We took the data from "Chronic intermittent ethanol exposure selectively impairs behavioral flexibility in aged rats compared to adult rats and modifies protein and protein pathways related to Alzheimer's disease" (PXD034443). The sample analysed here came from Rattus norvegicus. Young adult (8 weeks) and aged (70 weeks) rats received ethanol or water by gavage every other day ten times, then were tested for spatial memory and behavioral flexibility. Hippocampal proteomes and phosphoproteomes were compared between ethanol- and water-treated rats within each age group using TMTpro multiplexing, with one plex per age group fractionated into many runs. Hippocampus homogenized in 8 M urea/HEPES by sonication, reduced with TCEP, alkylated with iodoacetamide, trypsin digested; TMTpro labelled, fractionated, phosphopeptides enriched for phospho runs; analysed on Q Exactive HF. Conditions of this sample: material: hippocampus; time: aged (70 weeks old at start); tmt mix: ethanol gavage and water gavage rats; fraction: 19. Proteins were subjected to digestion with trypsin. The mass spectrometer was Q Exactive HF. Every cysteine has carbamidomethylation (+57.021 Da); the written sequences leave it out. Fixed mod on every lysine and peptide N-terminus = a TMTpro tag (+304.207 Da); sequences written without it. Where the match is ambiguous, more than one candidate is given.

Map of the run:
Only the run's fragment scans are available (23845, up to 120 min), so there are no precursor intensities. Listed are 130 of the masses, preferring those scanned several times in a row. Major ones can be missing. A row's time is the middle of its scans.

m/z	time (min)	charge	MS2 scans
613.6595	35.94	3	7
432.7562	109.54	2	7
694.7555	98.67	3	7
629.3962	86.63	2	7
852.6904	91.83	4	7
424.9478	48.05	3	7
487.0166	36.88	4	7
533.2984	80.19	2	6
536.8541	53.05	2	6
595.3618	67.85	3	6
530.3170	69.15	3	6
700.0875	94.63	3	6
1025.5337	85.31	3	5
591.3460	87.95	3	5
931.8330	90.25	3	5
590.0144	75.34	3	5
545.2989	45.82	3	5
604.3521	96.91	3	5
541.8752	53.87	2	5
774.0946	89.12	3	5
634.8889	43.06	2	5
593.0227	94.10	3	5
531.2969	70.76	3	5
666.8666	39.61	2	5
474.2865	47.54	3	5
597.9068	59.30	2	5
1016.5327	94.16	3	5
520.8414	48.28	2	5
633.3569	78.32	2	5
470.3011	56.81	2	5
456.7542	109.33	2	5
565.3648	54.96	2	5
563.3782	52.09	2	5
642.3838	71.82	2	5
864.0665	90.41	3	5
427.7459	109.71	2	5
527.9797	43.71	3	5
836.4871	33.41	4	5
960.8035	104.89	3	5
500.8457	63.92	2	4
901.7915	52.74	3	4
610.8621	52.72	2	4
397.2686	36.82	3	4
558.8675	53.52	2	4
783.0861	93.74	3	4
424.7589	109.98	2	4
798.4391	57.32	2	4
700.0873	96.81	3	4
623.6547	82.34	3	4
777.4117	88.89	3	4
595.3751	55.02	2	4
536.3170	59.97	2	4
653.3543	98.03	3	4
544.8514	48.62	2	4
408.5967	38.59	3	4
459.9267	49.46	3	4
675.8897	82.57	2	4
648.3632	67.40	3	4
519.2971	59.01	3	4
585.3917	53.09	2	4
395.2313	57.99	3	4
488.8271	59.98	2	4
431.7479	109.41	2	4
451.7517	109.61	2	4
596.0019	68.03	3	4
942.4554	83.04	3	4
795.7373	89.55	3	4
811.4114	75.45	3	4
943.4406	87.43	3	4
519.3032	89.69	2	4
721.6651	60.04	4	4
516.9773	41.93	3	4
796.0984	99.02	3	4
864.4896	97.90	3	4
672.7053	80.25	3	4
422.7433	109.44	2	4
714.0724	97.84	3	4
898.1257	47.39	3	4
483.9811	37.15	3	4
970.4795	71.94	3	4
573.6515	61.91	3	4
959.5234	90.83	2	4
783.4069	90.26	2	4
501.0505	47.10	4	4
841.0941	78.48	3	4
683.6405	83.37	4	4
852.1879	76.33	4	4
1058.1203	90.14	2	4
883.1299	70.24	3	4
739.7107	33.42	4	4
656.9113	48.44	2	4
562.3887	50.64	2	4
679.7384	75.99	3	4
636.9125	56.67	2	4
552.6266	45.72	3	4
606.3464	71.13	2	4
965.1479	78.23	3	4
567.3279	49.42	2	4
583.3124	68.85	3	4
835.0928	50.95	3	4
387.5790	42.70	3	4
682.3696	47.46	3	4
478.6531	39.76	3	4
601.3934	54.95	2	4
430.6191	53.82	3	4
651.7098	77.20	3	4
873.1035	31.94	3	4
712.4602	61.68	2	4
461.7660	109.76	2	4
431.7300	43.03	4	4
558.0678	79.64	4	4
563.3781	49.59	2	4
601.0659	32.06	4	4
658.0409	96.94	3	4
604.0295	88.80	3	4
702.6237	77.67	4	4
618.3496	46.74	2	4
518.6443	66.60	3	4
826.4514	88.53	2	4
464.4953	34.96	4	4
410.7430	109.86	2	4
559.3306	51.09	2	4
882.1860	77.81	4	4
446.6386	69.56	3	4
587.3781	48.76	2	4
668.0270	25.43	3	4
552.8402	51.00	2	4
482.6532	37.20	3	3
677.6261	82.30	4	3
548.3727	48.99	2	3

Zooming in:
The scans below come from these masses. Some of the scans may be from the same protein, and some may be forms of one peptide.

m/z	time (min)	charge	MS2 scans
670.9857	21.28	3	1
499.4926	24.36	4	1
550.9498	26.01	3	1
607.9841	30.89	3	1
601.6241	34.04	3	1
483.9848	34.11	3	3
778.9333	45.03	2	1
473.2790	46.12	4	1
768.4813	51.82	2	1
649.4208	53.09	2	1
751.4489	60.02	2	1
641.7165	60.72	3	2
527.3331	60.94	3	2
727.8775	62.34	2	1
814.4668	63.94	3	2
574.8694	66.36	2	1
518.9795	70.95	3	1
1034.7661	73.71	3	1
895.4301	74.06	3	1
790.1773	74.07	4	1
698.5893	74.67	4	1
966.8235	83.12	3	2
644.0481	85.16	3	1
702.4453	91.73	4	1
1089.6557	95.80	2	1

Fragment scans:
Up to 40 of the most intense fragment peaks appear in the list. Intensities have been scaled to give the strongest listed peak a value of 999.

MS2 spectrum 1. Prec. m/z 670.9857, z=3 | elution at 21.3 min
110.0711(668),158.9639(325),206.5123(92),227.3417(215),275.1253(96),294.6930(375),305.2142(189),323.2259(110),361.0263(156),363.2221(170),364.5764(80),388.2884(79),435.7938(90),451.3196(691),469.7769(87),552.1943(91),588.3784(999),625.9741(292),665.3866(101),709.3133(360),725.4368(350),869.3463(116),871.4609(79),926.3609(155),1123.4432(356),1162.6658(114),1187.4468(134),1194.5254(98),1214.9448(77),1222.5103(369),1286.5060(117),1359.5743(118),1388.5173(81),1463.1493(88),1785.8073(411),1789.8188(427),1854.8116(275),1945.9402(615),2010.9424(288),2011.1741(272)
Best match: CEDCGM(+15.99)NVHHK (0.99)
From: Protein kinase C delta type (Prkcd, P09215)
Fragment assignments:
| m/z | ion |
|---|---|
| 110.0711 | immonium H |
| 275.1253 | internal-HH |
| 294.6930 | y(2)^2 |
| 305.2142 | whole tag |
| 363.2221 | y(3)^2 |
| 451.3196 | y(1) |
| 469.7769 | y(5)^2 |
| 588.3784 | y(2) |
| 709.3133 | b(3) |
| 725.4368 | y(3) |
| 869.3463 | b(4) |
| 926.3609 | b(5) |
| 1123.4432 | b(7)-CH4SO |
| 1187.4468 | b(7) |
| 1222.5103 | b(8)-CH4SO |
| 1286.5060 | b(8) |
| 1359.5743 | b(9)-CH4SO |
| 2010.9424 | prec |

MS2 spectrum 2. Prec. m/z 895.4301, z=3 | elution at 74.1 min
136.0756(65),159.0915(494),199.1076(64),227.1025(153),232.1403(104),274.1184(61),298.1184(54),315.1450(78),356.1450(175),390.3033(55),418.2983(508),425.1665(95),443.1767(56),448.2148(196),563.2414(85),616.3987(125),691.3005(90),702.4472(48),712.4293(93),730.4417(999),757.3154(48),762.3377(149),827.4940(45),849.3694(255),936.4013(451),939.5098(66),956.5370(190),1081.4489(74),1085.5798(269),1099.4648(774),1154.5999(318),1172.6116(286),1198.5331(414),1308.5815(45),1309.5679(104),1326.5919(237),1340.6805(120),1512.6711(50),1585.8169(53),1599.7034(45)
Best match: LPTNPEESWQVYSSAQDSEGR (0.99)
From: Noelin (Olfm1, Q62609)
Fragment assignments:
| m/z | ion |
|---|---|
| 136.0756 | immonium Y |
| 159.0915 | immonium W |
| 199.1076 | internal-PT |
| 227.1025 | internal-PE |
| 232.1403 | y(2) |
| 274.1184 | internal-SW |
| 315.1450 | internal-WQ |
| 356.1450 | internal-PEE |
| 390.3033 | a(1) |
| 418.2983 | b(1) |
| 443.1767 | internal-PEES |
| 448.2148 | y(4) |
| 563.2414 | y(5) |
| 616.3987 | b(3) |
| 691.3005 | y(6) |
| 702.4472 | a(4) |
| 712.4293 | b(4)-H2O |
| 730.4417 | b(4) |
| 757.3154 | internal-PEESWQ |
| 762.3377 | y(7) |
| 827.4940 | b(5) |
| 849.3694 | y(8) |
| 936.4013 | y(9) |
| 939.5098 | b(6)-NH3 |
| 956.5370 | b(6) |
| 1081.4489 | y(10)-H2O |
| 1085.5798 | b(7) |
| 1099.4648 | y(10) |
| 1154.5999 | b(8)-H2O |
| 1172.6116 | b(8) |
| 1198.5331 | y(11) |
| 1308.5815 | y(12)-H2O |
| 1309.5679 | y(12)-NH3 |
| 1326.5919 | y(12) |
| 1340.6805 | b(9)-H2O |
| 1512.6711 | y(13) |
| 1585.8169 | b(11) |
| 1599.7034 | y(14) |

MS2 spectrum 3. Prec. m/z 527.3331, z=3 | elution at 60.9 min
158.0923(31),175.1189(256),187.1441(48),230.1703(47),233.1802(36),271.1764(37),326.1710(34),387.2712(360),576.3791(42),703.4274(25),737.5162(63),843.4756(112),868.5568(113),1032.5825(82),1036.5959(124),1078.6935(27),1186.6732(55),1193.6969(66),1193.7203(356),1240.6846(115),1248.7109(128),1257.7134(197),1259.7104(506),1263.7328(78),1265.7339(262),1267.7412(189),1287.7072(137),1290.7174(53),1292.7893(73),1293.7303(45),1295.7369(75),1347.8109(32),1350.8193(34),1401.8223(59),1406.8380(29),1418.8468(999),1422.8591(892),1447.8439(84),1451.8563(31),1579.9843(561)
Best match: KMPLDVLR (0.99)
From: Ras-related protein Rab-12 (Rab12, P35284)
Fragment assignments:
| m/z | ion |
|---|---|
| 158.0923 | y(1)-NH3 |
| 175.1189 | y(1) |
| 271.1764 | y(2)-NH3 |
| 326.1710 | internal-PLD |
| 387.2712 | y(3) |
| 737.5162 | b(1) |
| 843.4756 | y(7) |
| 868.5568 | b(2) |
| 1078.6935 | b(4) |
| 1193.7203 | b(5) |
| 1292.7893 | b(6) |
| 1579.9843 | prec |

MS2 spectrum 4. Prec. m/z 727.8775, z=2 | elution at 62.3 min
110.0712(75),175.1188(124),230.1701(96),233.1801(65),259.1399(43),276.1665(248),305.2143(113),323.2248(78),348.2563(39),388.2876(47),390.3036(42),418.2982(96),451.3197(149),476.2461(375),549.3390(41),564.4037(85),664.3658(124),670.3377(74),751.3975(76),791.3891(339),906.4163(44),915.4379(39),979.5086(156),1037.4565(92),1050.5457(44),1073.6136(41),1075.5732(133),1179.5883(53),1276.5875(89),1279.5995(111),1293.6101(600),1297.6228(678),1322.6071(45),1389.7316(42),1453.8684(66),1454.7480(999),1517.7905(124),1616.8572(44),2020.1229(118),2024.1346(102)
Best match: LMDSLDAETR (0.99)
From: Mitochondrial intermediate peptidase (Mipep, Q01992)
Fragment assignments:
| m/z | ion |
|---|---|
| 175.1188 | y(1) |
| 259.1399 | y(2)-NH3 |
| 276.1665 | y(2) |
| 305.2143 | whole tag |
| 390.3036 | a(1) |
| 418.2982 | b(1) |
| 476.2461 | y(4) |
| 549.3390 | b(2) |
| 664.3658 | b(3) |
| 751.3975 | b(4) |
| 791.3891 | y(7) |
| 906.4163 | y(8) |
| 979.5086 | b(6) |
| 1037.4565 | y(9) |
| 1050.5457 | b(7) |
| 1179.5883 | b(8) |
| 1454.7480 | prec |

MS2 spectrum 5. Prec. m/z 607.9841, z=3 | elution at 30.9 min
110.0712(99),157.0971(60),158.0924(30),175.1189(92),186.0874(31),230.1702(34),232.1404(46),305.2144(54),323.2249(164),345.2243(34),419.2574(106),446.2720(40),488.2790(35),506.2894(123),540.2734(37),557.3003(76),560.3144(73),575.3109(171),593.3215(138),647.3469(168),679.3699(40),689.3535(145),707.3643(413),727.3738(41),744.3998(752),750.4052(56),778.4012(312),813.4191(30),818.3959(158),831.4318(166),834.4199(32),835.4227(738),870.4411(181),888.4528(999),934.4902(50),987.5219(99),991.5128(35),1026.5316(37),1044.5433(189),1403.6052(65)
Best match: NSSNAGVGSPSNTIGR (0.99)
From: Cytoplasmic linker associated protein 1 (Clasp1, F1LNQ9)
Fragment assignments:
| m/z | ion |
|---|---|
| 157.0971 | internal-GV |
| 158.0924 | y(1)-NH3 |
| 175.1189 | y(1) |
| 186.0874 | internal-NA |
| 232.1404 | y(2) |
| 305.2144 | whole tag |
| 345.2243 | y(3) |
| 419.2574 | b(1) |
| 446.2720 | y(4) |
| 488.2790 | b(2)-H2O |
| 506.2894 | b(2) |
| 560.3144 | y(5) |
| 575.3109 | b(3)-H2O |
| 593.3215 | b(3) |
| 647.3469 | y(6) |
| 679.3699 | a(4) |
| 689.3535 | b(4)-H2O |
| 707.3643 | b(4) |
| 727.3738 | y(7)-NH3 |
| 744.3998 | y(7) |
| 750.4052 | a(5) |
| 778.4012 | b(5) |
| 813.4191 | y(8)-H2O |
| 818.3959 | b(6)-NH3 |
| 831.4318 | y(8) |
| 835.4227 | b(6) |
| 870.4411 | y(9)-H2O |
| 888.4528 | y(9) |
| 934.4902 | b(7) |
| 987.5219 | y(10) |
| 991.5128 | b(8) |
| 1026.5316 | y(11)-H2O |
| 1044.5433 | y(11) |

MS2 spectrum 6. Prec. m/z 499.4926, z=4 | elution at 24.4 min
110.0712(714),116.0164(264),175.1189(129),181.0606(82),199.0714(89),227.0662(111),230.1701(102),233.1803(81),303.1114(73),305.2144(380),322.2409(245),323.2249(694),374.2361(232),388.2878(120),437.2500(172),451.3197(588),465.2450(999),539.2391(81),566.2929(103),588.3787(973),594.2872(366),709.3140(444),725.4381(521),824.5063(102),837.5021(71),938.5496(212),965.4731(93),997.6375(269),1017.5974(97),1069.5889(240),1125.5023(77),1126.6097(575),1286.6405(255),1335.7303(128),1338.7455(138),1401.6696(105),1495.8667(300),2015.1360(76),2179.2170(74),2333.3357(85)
Against scan 1, the neutral mass is about 15.99 Da lighter. Shared peaks include that scan's b(3), y(1), y(2) and y(3).
Best match: CEDCGMNVHHK (0.99)
From: Protein kinase C delta type (Prkcd, P09215)
Fragment assignments:
| m/z | ion |
|---|---|
| 110.0712 | immonium H |
| 303.1114 | internal-GMN |
| 305.2144 | whole tag |
| 437.2500 | a(1) |
| 451.3197 | y(1) |
| 465.2450 | b(1) |
| 566.2929 | a(2) |
| 588.3787 | y(2) |
| 594.2872 | b(2) |
| 709.3140 | b(3) |
| 725.4381 | y(3) |
| 824.5063 | y(4) |
| 938.5496 | y(5) |
| 1069.5889 | y(6) |
| 1126.6097 | y(7) |
| 1286.6405 | y(8) |
| 1401.6696 | y(9) |

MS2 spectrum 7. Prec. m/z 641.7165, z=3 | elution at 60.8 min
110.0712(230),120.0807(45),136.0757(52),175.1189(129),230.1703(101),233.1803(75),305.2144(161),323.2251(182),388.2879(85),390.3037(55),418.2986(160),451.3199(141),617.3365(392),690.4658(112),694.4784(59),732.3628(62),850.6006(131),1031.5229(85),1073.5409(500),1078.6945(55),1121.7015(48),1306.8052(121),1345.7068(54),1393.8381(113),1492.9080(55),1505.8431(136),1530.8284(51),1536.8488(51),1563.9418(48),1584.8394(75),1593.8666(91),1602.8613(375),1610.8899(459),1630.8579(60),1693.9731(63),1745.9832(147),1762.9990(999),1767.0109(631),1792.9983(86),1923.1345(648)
Best match: LKPMLDSVAANR (0.99)
From: Dual 3',5'-cyclic-AMP and -GMP phosphodiesterase 11A (Pde11a, Q8VID6)
Fragment assignments:
| m/z | ion |
|---|---|
| 175.1189 | y(1) |
| 305.2144 | whole tag |
| 390.3037 | a(1) |
| 418.2986 | b(1) |
| 617.3365 | y(6) |
| 732.3628 | y(7) |
| 850.6006 | b(2) |
| 1073.5409 | y(10) |
| 1078.6945 | b(4) |
| 1306.8052 | b(6) |
| 1393.8381 | b(7) |
| 1492.9080 | b(8) |
| 1505.8431 | y(11) |
| 1563.9418 | b(9) |
| 1923.1345 | prec |

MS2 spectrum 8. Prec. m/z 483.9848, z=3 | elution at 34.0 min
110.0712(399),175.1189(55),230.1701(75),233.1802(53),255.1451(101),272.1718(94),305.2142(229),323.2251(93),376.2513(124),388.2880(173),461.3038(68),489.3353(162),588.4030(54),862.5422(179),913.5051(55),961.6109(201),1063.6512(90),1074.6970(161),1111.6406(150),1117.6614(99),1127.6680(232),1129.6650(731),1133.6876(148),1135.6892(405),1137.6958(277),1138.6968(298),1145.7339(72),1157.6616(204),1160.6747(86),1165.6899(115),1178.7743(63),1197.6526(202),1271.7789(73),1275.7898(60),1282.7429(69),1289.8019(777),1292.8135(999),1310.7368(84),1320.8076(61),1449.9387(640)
Best match: AIVGTKPR (0.85); or another sequence or form (0.15)
From: NADH dehydrogenase [ubiquinone] 1 beta subcomplex subunit 6 (Ndufb6, A6IIR1)
Fragment assignments:
| m/z | ion |
|---|---|
| 175.1189 | y(1) |
| 255.1451 | y(2)-NH3 |
| 272.1718 | y(2) |
| 305.2142 | whole tag |
| 376.2513 | b(1) |
| 489.3353 | b(2) |
| 588.4030 | b(3) |
| 862.5422 | y(5) |
| 961.6109 | y(6) |
| 1074.6970 | y(7) |
| 1178.7743 | b(6) |
| 1449.9387 | prec |

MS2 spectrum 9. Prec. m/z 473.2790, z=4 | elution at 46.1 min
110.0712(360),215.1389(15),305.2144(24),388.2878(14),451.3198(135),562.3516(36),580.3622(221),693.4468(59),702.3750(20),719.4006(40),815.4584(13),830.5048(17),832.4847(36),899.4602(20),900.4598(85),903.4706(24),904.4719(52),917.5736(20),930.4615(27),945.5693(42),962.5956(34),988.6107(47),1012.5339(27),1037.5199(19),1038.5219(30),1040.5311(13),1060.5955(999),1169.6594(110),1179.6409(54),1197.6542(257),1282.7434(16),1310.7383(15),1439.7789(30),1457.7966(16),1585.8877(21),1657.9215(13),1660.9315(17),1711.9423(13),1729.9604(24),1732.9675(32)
Best match: REELLDHLEK (0.99)
From: Tropomodulin-1 (Tmod1, P70567)
Fragment assignments:
| m/z | ion |
|---|---|
| 110.0712 | immonium H |
| 305.2144 | whole tag |
| 451.3198 | y(1) |
| 562.3516 | y(2)-H2O |
| 580.3622 | y(2) |
| 693.4468 | y(3) |
| 702.3750 | b(3)-NH3 |
| 719.4006 | b(3) |
| 815.4584 | b(4)-NH3 |
| 830.5048 | y(4) |
| 832.4847 | b(4) |
| 917.5736 | a(5) |
| 945.5693 | b(5) |
| 1060.5955 | b(6) |
| 1169.6594 | a(7) |
| 1179.6409 | b(7)-H2O |
| 1197.6542 | b(7) |
| 1282.7434 | y(8)-H2O |
| 1310.7383 | b(8) |
| 1439.7789 | b(9) |

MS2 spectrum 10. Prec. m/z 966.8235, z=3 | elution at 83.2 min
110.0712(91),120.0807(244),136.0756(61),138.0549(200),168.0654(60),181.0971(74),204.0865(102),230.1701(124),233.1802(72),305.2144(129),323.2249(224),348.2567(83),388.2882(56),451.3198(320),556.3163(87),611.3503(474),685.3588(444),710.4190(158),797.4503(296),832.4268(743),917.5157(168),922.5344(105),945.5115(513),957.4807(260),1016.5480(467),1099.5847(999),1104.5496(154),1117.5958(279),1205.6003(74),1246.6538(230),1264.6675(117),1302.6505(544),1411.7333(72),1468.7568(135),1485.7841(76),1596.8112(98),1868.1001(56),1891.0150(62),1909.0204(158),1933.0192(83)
Best match: NHEFIATFFGQPTFCSVCK (0.99)
From: Protein kinase C delta type (Prkcd, P09215)
Fragment assignments:
| m/z | ion |
|---|---|
| 110.0712 | immonium H |
| 120.0807 | immonium F |
| 305.2144 | whole tag |
| 451.3198 | y(1) |
| 556.3163 | b(2) |
| 611.3503 | y(2) |
| 685.3588 | b(3) |
| 710.4190 | y(3) |
| 797.4503 | y(4) |
| 832.4268 | b(4) |
| 917.5157 | a(5) |
| 945.5115 | b(5) |
| 957.4807 | y(5) |
| 1016.5480 | b(6) |
| 1099.5847 | b(7)-H2O |
| 1104.5496 | y(6) |
| 1117.5958 | b(7) |
| 1205.6003 | y(7) |
| 1246.6538 | b(8)-H2O |
| 1264.6675 | b(8) |
| 1302.6505 | y(8) |
| 1411.7333 | b(9) |
| 1468.7568 | b(10) |
| 1596.8112 | b(11) |

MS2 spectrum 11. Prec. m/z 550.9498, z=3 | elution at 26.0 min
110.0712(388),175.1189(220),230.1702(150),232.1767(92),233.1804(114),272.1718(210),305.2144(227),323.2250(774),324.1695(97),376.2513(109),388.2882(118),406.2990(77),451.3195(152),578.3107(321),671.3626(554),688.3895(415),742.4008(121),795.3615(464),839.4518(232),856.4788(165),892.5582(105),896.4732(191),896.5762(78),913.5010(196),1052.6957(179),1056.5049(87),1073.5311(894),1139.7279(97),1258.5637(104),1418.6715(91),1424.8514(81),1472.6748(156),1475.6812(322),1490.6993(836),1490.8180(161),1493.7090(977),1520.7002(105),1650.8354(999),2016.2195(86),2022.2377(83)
Best match: ASDCGPAPYRPR (0.99)
From: SH2 domain containing 5 (Sh2d5, A0A096MJD8)
Fragment assignments:
| m/z | ion |
|---|---|
| 175.1189 | y(1) |
| 272.1718 | y(2) |
| 305.2144 | whole tag |
| 376.2513 | b(1) |
| 578.3107 | b(3) |
| 671.3626 | y(5)-NH3 |
| 688.3895 | y(5) |
| 742.4008 | y(6)-NH3 |
| 795.3615 | b(5) |
| 839.4518 | y(7)-NH3 |
| 856.4788 | y(7) |
| 896.4732 | y(8)-NH3 |
| 913.5010 | y(8) |
| 1056.5049 | y(9)-NH3 |
| 1073.5311 | y(9) |
| 1258.5637 | y(11)-NH3 |
| 1650.8354 | prec |

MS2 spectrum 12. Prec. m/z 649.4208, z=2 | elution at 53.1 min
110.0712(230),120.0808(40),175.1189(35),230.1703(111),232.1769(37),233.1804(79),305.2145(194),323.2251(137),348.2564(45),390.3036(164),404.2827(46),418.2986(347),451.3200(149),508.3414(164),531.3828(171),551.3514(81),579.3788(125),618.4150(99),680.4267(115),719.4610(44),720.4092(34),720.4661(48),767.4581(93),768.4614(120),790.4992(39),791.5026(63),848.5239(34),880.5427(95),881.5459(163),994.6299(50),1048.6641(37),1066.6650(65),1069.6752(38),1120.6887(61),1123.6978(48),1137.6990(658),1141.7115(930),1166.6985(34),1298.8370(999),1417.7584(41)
Best match: ILSTAGK (0.99)
From: Conserved oligomeric Golgi complex subunit 7 (Cog7, Q3T1G7)
Fragment assignments:
| m/z | ion |
|---|---|
| 305.2145 | whole tag |
| 390.3036 | a(1) |
| 418.2986 | b(1) |
| 451.3200 | y(1) |
| 508.3414 | y(2) |
| 531.3828 | b(2) |
| 579.3788 | y(3) |
| 618.4150 | b(3) |
| 680.4267 | y(4) |
| 719.4610 | b(4) |
| 767.4581 | y(5) |
| 790.4992 | b(5) |
| 880.5427 | y(6) |

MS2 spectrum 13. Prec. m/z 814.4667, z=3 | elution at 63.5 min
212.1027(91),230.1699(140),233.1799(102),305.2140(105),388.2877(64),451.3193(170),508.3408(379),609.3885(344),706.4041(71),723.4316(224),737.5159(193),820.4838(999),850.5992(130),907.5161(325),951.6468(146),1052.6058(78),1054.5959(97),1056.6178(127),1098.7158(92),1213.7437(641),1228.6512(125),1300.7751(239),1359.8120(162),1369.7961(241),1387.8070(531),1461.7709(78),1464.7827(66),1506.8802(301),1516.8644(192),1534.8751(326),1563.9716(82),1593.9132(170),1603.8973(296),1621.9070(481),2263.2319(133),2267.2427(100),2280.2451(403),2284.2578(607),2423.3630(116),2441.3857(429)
Best match: KLTFDSSFSPNTGK (0.99)
From: Non-selective voltage-gated ion channel VDAC1 (Vdac1, Q9Z2L0)
Fragment assignments:
| m/z | ion |
|---|---|
| 212.1027 | internal-PN |
| 305.2140 | whole tag |
| 451.3193 | y(1) |
| 508.3408 | y(2) |
| 609.3885 | y(3) |
| 706.4041 | y(4)-NH3 |
| 723.4316 | y(4) |
| 737.5159 | b(1) |
| 820.4838 | y(5) |
| 850.5992 | b(2) |
| 907.5161 | y(6) |
| 951.6468 | b(3) |
| 1098.7158 | b(4) |
| 1213.7437 | b(5) |
| 1228.6512 | y(9) |
| 1300.7751 | b(6) |
| 1359.8120 | a(7) |
| 1369.7961 | b(7)-H2O |
| 1387.8070 | b(7) |
| 1506.8802 | a(8) |
| 1516.8644 | b(8)-H2O |
| 1534.8751 | b(8) |
| 1593.9132 | a(9) |
| 1603.8973 | b(9)-H2O |
| 1621.9070 | b(9) |
| 2441.3857 | prec |

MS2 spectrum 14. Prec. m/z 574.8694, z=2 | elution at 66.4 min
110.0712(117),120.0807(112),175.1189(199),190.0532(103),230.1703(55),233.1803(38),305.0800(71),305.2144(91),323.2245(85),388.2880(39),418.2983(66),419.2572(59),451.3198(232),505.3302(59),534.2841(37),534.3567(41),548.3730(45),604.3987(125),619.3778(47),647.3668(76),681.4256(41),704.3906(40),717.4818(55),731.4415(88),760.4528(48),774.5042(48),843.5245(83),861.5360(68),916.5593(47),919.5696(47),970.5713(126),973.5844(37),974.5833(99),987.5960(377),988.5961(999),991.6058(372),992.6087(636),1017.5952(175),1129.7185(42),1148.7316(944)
Best match: LSVIGSIR (0.90)
From: Prolow-density lipoprotein receptor-related protein 1 (Lrp1, G3V928)
Fragment assignments:
| m/z | ion |
|---|---|
| 175.1189 | y(1) |
| 305.2144 | whole tag |
| 418.2983 | b(1) |
| 505.3302 | b(2) |
| 604.3987 | b(3) |
| 717.4818 | b(4) |
| 731.4415 | y(7) |
| 774.5042 | b(5) |
| 843.5245 | b(6)-H2O |
| 861.5360 | b(6) |
| 1148.7316 | prec |

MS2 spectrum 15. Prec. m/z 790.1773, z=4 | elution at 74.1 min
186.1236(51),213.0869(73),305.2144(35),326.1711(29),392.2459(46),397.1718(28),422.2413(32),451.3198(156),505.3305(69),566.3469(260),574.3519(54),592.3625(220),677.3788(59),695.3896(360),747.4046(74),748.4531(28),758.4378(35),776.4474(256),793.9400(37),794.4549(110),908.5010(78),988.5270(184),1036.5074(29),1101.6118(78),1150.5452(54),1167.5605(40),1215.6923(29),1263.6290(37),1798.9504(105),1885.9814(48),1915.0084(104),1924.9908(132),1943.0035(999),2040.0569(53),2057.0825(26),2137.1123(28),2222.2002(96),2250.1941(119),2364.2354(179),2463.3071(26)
Best match: SISPSPDILTDRPDSGPPLNVEDK (0.99)
From: Calcium-independent phospholipase A2-gamma (Pnpla8, D3ZRC4)
Fragment assignments:
| m/z | ion |
|---|---|
| 213.0869 | internal-PD |
| 305.2144 | whole tag |
| 326.1711 | internal-PDI |
| 392.2459 | b(1) |
| 397.1718 | internal-PSPD |
| 422.2413 | internal-PPLN |
| 451.3198 | y(1) |
| 505.3305 | b(2) |
| 566.3469 | y(2) |
| 574.3519 | b(3)-H2O |
| 592.3625 | b(3) |
| 677.3788 | y(3)-H2O |
| 695.3896 | y(3) |
| 748.4531 | a(5) |
| 758.4378 | b(5)-H2O |
| 776.4474 | b(5) |
| 793.9400 | b(12)^2 |
| 794.4549 | y(4) |
| 908.5010 | y(5) |
| 988.5270 | b(7) |
| 1101.6118 | b(8) |
| 1215.6923 | y(8) |
| 1798.9504 | b(14) |
| 1885.9814 | b(15) |
| 1915.0084 | a(16) |
| 1924.9908 | b(16)-H2O |
| 1943.0035 | b(16) |
| 2040.0569 | b(17) |
| 2057.0825 | y(16) |
| 2137.1123 | b(18) |
| 2222.2002 | a(19) |
| 2250.1941 | b(19) |
| 2364.2354 | b(20) |
| 2463.3071 | b(21) |

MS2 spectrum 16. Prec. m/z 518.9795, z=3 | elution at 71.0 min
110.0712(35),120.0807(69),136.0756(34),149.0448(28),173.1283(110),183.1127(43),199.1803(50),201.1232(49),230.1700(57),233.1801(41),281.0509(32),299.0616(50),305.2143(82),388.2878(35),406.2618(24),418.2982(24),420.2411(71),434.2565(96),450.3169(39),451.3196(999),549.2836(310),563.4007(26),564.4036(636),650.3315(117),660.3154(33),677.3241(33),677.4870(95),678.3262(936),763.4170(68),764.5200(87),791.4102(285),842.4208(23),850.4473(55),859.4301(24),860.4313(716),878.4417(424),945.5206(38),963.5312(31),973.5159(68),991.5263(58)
Best match: EDELSLIK (0.99)
From: Cytoplasmic protein (Nck1, A0A9K3Y859)
Fragment assignments:
| m/z | ion |
|---|---|
| 173.1283 | internal-LS-CO |
| 183.1127 | internal-LS-H2O |
| 201.1232 | internal-LS |
| 305.2143 | whole tag |
| 406.2618 | a(1) |
| 434.2565 | b(1) |
| 451.3196 | y(1) |
| 549.2836 | b(2) |
| 564.4036 | y(2) |
| 650.3315 | a(3) |
| 660.3154 | b(3)-H2O |
| 677.4870 | y(3) |
| 678.3262 | b(3) |
| 763.4170 | a(4) |
| 764.5200 | y(4) |
| 791.4102 | b(4) |
| 850.4473 | a(5) |
| 860.4313 | b(5)-H2O |
| 878.4417 | b(5) |
| 963.5312 | a(6) |
| 973.5159 | b(6)-H2O |
| 991.5263 | b(6) |

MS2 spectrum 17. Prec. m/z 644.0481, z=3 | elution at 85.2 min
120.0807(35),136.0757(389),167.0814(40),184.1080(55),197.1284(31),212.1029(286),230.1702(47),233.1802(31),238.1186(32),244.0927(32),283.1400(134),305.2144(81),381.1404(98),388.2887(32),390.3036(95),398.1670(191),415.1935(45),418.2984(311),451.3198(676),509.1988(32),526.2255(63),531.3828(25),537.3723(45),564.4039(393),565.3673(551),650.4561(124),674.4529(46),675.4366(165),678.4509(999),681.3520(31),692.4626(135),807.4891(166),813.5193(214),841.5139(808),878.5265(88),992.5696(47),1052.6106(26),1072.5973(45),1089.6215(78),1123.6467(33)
Best match: IFLYPNADQLK (0.99)
From: Mitochondrial intermediate peptidase (Mipep, Q01992)
Fragment assignments:
| m/z | ion |
|---|---|
| 120.0807 | immonium F |
| 136.0757 | immonium Y |
| 184.1080 | internal-PN-CO |
| 212.1029 | internal-PN |
| 244.0927 | internal-DQ |
| 283.1400 | internal-PNA |
| 305.2144 | whole tag |
| 390.3036 | a(1) |
| 398.1670 | internal-PNAD |
| 418.2984 | b(1) |
| 451.3198 | y(1) |
| 526.2255 | internal-PNADQ |
| 537.3723 | a(2) |
| 564.4039 | y(2) |
| 565.3673 | b(2) |
| 650.4561 | a(3) |
| 674.4529 | y(3)-H2O |
| 675.4366 | y(3)-NH3 |
| 678.4509 | b(3) |
| 692.4626 | y(3) |
| 807.4891 | y(4) |
| 813.5193 | a(4) |
| 841.5139 | b(4) |
| 878.5265 | y(5) |
| 992.5696 | y(6) |
| 1052.6106 | b(6) |
| 1072.5973 | y(7)-NH3 |
| 1089.6215 | y(7) |
| 1123.6467 | b(7) |

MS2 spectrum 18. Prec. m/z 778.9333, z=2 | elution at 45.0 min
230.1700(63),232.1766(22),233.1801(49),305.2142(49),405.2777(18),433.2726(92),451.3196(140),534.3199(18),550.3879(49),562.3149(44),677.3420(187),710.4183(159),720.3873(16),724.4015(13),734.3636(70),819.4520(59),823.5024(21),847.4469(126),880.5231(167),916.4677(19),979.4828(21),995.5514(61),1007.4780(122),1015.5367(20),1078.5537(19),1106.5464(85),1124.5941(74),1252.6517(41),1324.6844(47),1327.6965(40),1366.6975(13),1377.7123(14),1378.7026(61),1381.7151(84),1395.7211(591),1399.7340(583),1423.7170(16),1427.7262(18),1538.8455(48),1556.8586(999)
Best match: QEDGICVK (0.99)
From: Protein disulfide isomerase Creld1 (Creld1, Q4V7F2)
Fragment assignments:
| m/z | ion |
|---|---|
| 305.2142 | whole tag |
| 405.2777 | a(1) |
| 433.2726 | b(1) |
| 451.3196 | y(1) |
| 534.3199 | a(2) |
| 550.3879 | y(2) |
| 562.3149 | b(2) |
| 677.3420 | b(3) |
| 710.4183 | y(3) |
| 734.3636 | b(4) |
| 819.4520 | a(5) |
| 823.5024 | y(4) |
| 847.4469 | b(5) |
| 880.5231 | y(5) |
| 979.4828 | a(6) |
| 995.5514 | y(6) |
| 1007.4780 | b(6) |
| 1078.5537 | a(7) |
| 1106.5464 | b(7) |
| 1124.5941 | y(7) |
| 1556.8586 | prec |

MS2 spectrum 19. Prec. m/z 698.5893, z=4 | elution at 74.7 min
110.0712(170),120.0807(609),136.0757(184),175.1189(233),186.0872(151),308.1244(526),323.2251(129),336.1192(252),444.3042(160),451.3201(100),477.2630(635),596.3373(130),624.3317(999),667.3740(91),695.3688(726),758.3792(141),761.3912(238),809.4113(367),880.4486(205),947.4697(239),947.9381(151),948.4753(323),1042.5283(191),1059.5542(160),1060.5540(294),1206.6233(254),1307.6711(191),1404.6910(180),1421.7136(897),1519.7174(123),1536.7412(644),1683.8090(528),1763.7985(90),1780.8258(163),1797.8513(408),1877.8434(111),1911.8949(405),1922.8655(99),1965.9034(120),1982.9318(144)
Best match: GDFANANNFDNTFGQVSEDLRR (0.99)
From: Fibrinogen alpha chain (Fga, P06399)
Fragment assignments:
| m/z | ion |
|---|---|
| 120.0807 | immonium F |
| 175.1189 | y(1) |
| 186.0872 | internal-AN |
| 444.3042 | y(3) |
| 477.2630 | b(2) |
| 596.3373 | a(3) |
| 624.3317 | b(3) |
| 667.3740 | a(4) |
| 695.3688 | b(4) |
| 758.3792 | y(6)-NH3 |
| 809.4113 | b(5) |
| 880.4486 | b(6) |
| 947.9381 | y(16)-NH3^2 |
| 1042.5283 | y(9)-NH3 |
| 1059.5542 | y(9) |
| 1206.6233 | y(10) |
| 1307.6711 | y(11) |
| 1404.6910 | y(12)-NH3 |
| 1421.7136 | y(12) |
| 1519.7174 | y(13)-NH3 |
| 1536.7412 | y(13) |
| 1683.8090 | y(14) |
| 1780.8258 | y(15)-NH3 |
| 1797.8513 | y(15) |
| 1911.8949 | y(16) |
| 1965.9034 | y(17)-NH3 |
| 1982.9318 | y(17) |

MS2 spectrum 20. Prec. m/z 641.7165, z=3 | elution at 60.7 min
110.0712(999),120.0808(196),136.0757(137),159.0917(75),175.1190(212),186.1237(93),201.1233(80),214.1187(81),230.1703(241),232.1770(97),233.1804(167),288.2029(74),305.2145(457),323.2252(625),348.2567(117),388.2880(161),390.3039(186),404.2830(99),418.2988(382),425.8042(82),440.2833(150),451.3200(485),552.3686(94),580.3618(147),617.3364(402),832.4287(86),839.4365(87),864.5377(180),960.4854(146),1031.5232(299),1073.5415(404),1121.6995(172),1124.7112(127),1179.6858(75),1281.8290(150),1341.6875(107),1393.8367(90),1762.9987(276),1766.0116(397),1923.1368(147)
Same precursor as scan 7 and at about the same time. Recurring here: that scan's b(1), b(7), y(1), y(6) and y(10).
Best match: LKPMLDSVAANR (0.90)
From: Dual 3',5'-cyclic-AMP and -GMP phosphodiesterase 11A (Pde11a, Q8VID6)
Fragment assignments:
| m/z | ion |
|---|---|
| 175.1190 | y(1) |
| 305.2145 | whole tag |
| 390.3039 | a(1) |
| 418.2988 | b(1) |
| 425.8042 | b(2)^2 |
| 617.3364 | y(6) |
| 1073.5415 | y(10) |
| 1393.8367 | b(7) |
| 1923.1368 | prec |

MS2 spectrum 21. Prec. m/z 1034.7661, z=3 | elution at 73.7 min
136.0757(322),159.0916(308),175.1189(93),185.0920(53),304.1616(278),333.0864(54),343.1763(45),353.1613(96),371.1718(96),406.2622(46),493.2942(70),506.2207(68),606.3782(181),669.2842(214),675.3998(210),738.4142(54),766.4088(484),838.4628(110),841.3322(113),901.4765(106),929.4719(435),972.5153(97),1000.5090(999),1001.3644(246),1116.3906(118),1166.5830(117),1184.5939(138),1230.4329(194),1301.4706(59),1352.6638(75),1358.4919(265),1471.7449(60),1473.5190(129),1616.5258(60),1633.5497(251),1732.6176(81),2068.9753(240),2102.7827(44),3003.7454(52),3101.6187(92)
Best match: TSLCYAPSWVCDGANDCGDYSDER (0.99)
From: Prolow-density lipoprotein receptor-related protein 1 (Lrp1, G3V928)
Fragment assignments:
| m/z | ion |
|---|---|
| 136.0757 | immonium Y |
| 159.0916 | immonium W |
| 175.1189 | y(1) |
| 185.0920 | internal-PS |
| 304.1616 | y(2) |
| 333.0864 | internal-CDG |
| 353.1613 | internal-PSW-H2O |
| 371.1718 | internal-PSW |
| 406.2622 | b(1) |
| 493.2942 | b(2) |
| 506.2207 | y(4) |
| 606.3782 | b(3) |
| 669.2842 | y(5) |
| 738.4142 | a(4) |
| 766.4088 | b(4) |
| 841.3322 | y(7) |
| 901.4765 | a(5) |
| 929.4719 | b(5) |
| 972.5153 | a(6) |
| 1000.5090 | b(6) |
| 1001.3644 | y(8) |
| 1116.3906 | y(9) |
| 1166.5830 | b(8)-H2O |
| 1184.5939 | b(8) |
| 1230.4329 | y(10) |
| 1301.4706 | y(11) |
| 1352.6638 | b(9)-H2O |
| 1358.4919 | y(12) |
| 1473.5190 | y(13) |
| 1616.5258 | y(14)-NH3 |
| 1633.5497 | y(14) |
| 1732.6176 | y(15) |
| 2102.7827 | y(18) |

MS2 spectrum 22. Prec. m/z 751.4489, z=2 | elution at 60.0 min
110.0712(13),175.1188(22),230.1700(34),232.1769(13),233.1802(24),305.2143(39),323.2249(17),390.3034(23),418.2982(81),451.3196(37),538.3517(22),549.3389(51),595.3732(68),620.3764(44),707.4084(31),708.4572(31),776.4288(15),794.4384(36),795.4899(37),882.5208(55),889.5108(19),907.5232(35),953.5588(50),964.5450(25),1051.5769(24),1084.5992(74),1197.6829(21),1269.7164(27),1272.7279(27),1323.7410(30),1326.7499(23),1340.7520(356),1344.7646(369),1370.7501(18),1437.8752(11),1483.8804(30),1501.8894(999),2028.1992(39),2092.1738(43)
Best match: LMASSLGSK (0.99)
From: Cytoplasmic linker associated protein 1 (Clasp1, F1LNQ9)
Fragment assignments:
| m/z | ion |
|---|---|
| 305.2143 | whole tag |
| 390.3034 | a(1) |
| 418.2982 | b(1) |
| 451.3196 | y(1) |
| 538.3517 | y(2) |
| 549.3389 | b(2) |
| 595.3732 | y(3) |
| 620.3764 | b(3) |
| 707.4084 | b(4) |
| 708.4572 | y(4) |
| 776.4288 | b(5)-H2O |
| 794.4384 | b(5) |
| 795.4899 | y(5) |
| 882.5208 | y(6) |
| 889.5108 | b(6)-H2O |
| 907.5232 | b(6) |
| 953.5588 | y(7) |
| 964.5450 | b(7) |
| 1051.5769 | b(8) |
| 1084.5992 | y(8) |
| 1501.8894 | prec |

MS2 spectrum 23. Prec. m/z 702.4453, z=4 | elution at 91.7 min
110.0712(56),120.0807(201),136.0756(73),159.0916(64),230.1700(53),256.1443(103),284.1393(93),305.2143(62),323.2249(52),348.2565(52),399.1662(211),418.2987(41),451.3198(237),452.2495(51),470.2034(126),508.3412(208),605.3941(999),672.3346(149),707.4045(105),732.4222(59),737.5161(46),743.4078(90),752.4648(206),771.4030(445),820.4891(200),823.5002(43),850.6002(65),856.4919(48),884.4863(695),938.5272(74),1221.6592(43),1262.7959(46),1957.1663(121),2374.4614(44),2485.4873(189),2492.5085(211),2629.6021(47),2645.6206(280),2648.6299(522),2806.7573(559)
Best match: KLPVESIQIVLEELRK (0.90)
From: Serine/threonine-protein kinase WNK4 (A4D0F6)
Fragment assignments:
| m/z | ion |
|---|---|
| 305.2143 | whole tag |
| 451.3198 | y(1) |
| 737.5161 | b(1) |
| 850.6002 | b(2) |
| 1262.7959 | b(6) |
| 1957.1663 | y(14) |
| 2806.7573 | prec |

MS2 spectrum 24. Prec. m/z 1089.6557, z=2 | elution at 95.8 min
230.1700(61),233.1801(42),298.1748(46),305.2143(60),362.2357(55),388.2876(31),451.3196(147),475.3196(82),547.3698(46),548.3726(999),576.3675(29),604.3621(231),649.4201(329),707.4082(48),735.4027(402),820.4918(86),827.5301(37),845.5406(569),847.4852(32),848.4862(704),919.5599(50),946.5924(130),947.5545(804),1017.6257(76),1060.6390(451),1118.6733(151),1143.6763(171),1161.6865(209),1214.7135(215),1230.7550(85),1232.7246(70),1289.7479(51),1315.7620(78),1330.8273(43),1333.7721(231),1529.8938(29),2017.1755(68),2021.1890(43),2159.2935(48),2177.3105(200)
Best match: GLEMLVLTATPVTPK (0.99)
From: F-box protein 41 (Fbxo41, A0A0G2K9A9)
Fragment assignments:
| m/z | ion |
|---|---|
| 298.1748 | internal-TPV |
| 305.2143 | whole tag |
| 362.2357 | b(1) |
| 451.3196 | y(1) |
| 475.3196 | b(2) |
| 548.3726 | y(2) |
| 576.3675 | a(3) |
| 604.3621 | b(3) |
| 649.4201 | y(3) |
| 707.4082 | a(4) |
| 735.4027 | b(4) |
| 820.4918 | a(5) |
| 827.5301 | y(5)-H2O |
| 845.5406 | y(5) |
| 848.4862 | b(5) |
| 919.5599 | a(6) |
| 946.5924 | y(6) |
| 947.5545 | b(6) |
| 1017.6257 | y(7) |
| 1060.6390 | b(7) |
| 1118.6733 | y(8) |
| 1143.6763 | b(8)-H2O |
| 1161.6865 | b(8) |
| 1214.7135 | b(9)-H2O |
| 1232.7246 | b(9) |
| 1315.7620 | b(10)-H2O |
| 1330.8273 | y(10) |
| 1333.7721 | b(10) |
| 1529.8938 | b(12) |

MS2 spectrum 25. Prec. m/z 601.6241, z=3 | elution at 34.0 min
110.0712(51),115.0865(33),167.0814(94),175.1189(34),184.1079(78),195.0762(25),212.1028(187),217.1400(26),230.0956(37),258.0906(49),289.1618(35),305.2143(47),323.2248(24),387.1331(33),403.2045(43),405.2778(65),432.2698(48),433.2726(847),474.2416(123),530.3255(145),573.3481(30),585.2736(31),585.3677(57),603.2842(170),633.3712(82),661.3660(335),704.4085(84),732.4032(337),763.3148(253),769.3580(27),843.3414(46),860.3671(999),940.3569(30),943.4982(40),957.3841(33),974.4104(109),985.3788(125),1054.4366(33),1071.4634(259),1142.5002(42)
Best match: QPMAPNPCEANGGR (0.99)
From: Prolow-density lipoprotein receptor-related protein 1 (Lrp1, G3V928)
Fragment assignments:
| m/z | ion |
|---|---|
| 175.1189 | y(1) |
| 184.1079 | internal-PN-CO |
| 212.1028 | internal-PN |
| 230.0956 | internal-PC-CO |
| 258.0906 | internal-PC |
| 289.1618 | y(3) |
| 305.2143 | whole tag |
| 387.1331 | internal-PCE |
| 403.2045 | y(4) |
| 405.2778 | a(1) |
| 433.2726 | b(1) |
| 474.2416 | y(5) |
| 530.3255 | b(2) |
| 585.2736 | y(6)-H2O |
| 603.2842 | y(6) |
| 633.3712 | a(3) |
| 661.3660 | b(3) |
| 704.4085 | a(4) |
| 732.4032 | b(4) |
| 763.3148 | y(7) |
| 843.3414 | y(8)-NH3 |
| 860.3671 | y(8) |
| 943.4982 | b(6) |
| 957.3841 | y(9)-NH3 |
| 974.4104 | y(9) |
| 1054.4366 | y(10)-NH3 |
| 1071.4634 | y(10) |
| 1142.5002 | y(11) |

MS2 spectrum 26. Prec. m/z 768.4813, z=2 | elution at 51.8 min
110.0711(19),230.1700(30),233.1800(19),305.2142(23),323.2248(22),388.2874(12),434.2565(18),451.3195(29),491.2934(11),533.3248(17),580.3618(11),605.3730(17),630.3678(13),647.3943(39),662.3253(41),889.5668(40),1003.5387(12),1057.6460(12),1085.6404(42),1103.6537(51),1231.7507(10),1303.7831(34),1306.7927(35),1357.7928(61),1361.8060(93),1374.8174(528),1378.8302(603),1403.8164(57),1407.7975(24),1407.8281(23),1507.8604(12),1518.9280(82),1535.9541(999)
Best match: WRPLVEK (0.90)
From: RCG37273, isoform CRA_a (Uqcc1, M0RAB6)
Fragment assignments:
| m/z | ion |
|---|---|
| 305.2142 | whole tag |
| 451.3195 | y(1) |
| 491.2934 | b(1) |
| 580.3618 | y(2) |
| 630.3678 | b(2)-NH3 |
| 647.3943 | b(2) |
| 889.5668 | y(5) |
| 1057.6460 | a(6) |
| 1085.6404 | b(6) |
| 1535.9541 | prec |

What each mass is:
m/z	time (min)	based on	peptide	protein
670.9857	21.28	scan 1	CEDCGM(+15.99)NVHHK	Prkcd
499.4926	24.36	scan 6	CEDCGMNVHHK	Prkcd
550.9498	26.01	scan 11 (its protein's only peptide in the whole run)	ASDCGPAPYRPR	Sh2d5 (rests on one peptide)
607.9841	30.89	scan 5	NSSNAGVGSPSNTIGR	Clasp1
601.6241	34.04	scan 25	QPMAPNPCEANGGR	Lrp1
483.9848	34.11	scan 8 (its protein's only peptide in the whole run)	AIVGTKPR	Ndufb6 (rests on one peptide)
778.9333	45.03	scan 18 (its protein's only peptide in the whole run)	QEDGICVK	Creld1 (rests on one peptide)
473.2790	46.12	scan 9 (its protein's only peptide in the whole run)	REELLDHLEK	Tmod1 (rests on one peptide)
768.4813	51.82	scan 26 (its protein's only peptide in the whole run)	WRPLVEK	Uqcc1 (rests on one peptide)
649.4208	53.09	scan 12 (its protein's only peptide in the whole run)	ILSTAGK	Cog7 (rests on one peptide)
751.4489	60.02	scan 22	LMASSLGSK	Clasp1
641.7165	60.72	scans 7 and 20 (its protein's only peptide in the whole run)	LKPMLDSVAANR	Pde11a (rests on one peptide)
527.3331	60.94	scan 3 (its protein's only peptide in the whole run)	KMPLDVLR	Rab12 (rests on one peptide)
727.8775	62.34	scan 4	LMDSLDAETR	Mipep
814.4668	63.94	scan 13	KLTFDSSFSPNTGK	Vdac1
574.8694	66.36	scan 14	LSVIGSIR	Lrp1
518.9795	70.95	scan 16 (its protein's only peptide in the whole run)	EDELSLIK	Nck1 (rests on one peptide)
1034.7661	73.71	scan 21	TSLCYAPSWVCDGANDCGDYSDER	Lrp1
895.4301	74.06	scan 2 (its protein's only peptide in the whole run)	LPTNPEESWQVYSSAQDSEGR	Olfm1 (rests on one peptide)
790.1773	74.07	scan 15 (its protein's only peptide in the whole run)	SISPSPDILTDRPDSGPPLNVEDK	Pnpla8 (rests on one peptide)
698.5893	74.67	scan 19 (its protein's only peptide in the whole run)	GDFANANNFDNTFGQVSEDLRR	Fga (rests on one peptide)
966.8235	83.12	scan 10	NHEFIATFFGQPTFCSVCK	Prkcd
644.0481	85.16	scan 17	IFLYPNADQLK	Mipep
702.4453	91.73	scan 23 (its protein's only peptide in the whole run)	KLPVESIQIVLEELRK	Serine/threonine-protein kinase WNK4 (A4D0F6) (rests on one peptide)
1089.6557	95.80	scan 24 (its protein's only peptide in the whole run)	GLEMLVLTATPVTPK	Fbxo41 (rests on one peptide)

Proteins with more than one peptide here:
- Scans 1, 6 and 10: 2 peptides of Protein kinase C delta type (Prkcd, P09215). These scans cover residues 158-176 and 261-271 of its 673 residues.
- Scans 4 and 17: 2 peptides of Mitochondrial intermediate peptidase (Mipep, Q01992). These scans cover residues 169-178 and 268-278 of its 710 residues.
- Scans 5 and 22: 2 peptides of Cytoplasmic linker associated protein 1 (Clasp1, F1LNQ9). These scans cover residues 278-286 and 1123-1138 of its 1578 residues.
- Scans 14, 21 and 25: 3 peptides of Prolow-density lipoprotein receptor-related protein 1 (Lrp1, G3V928). These scans cover residues 1534-1547, 2664-2687 and 4067-4074 of its 4545 residues.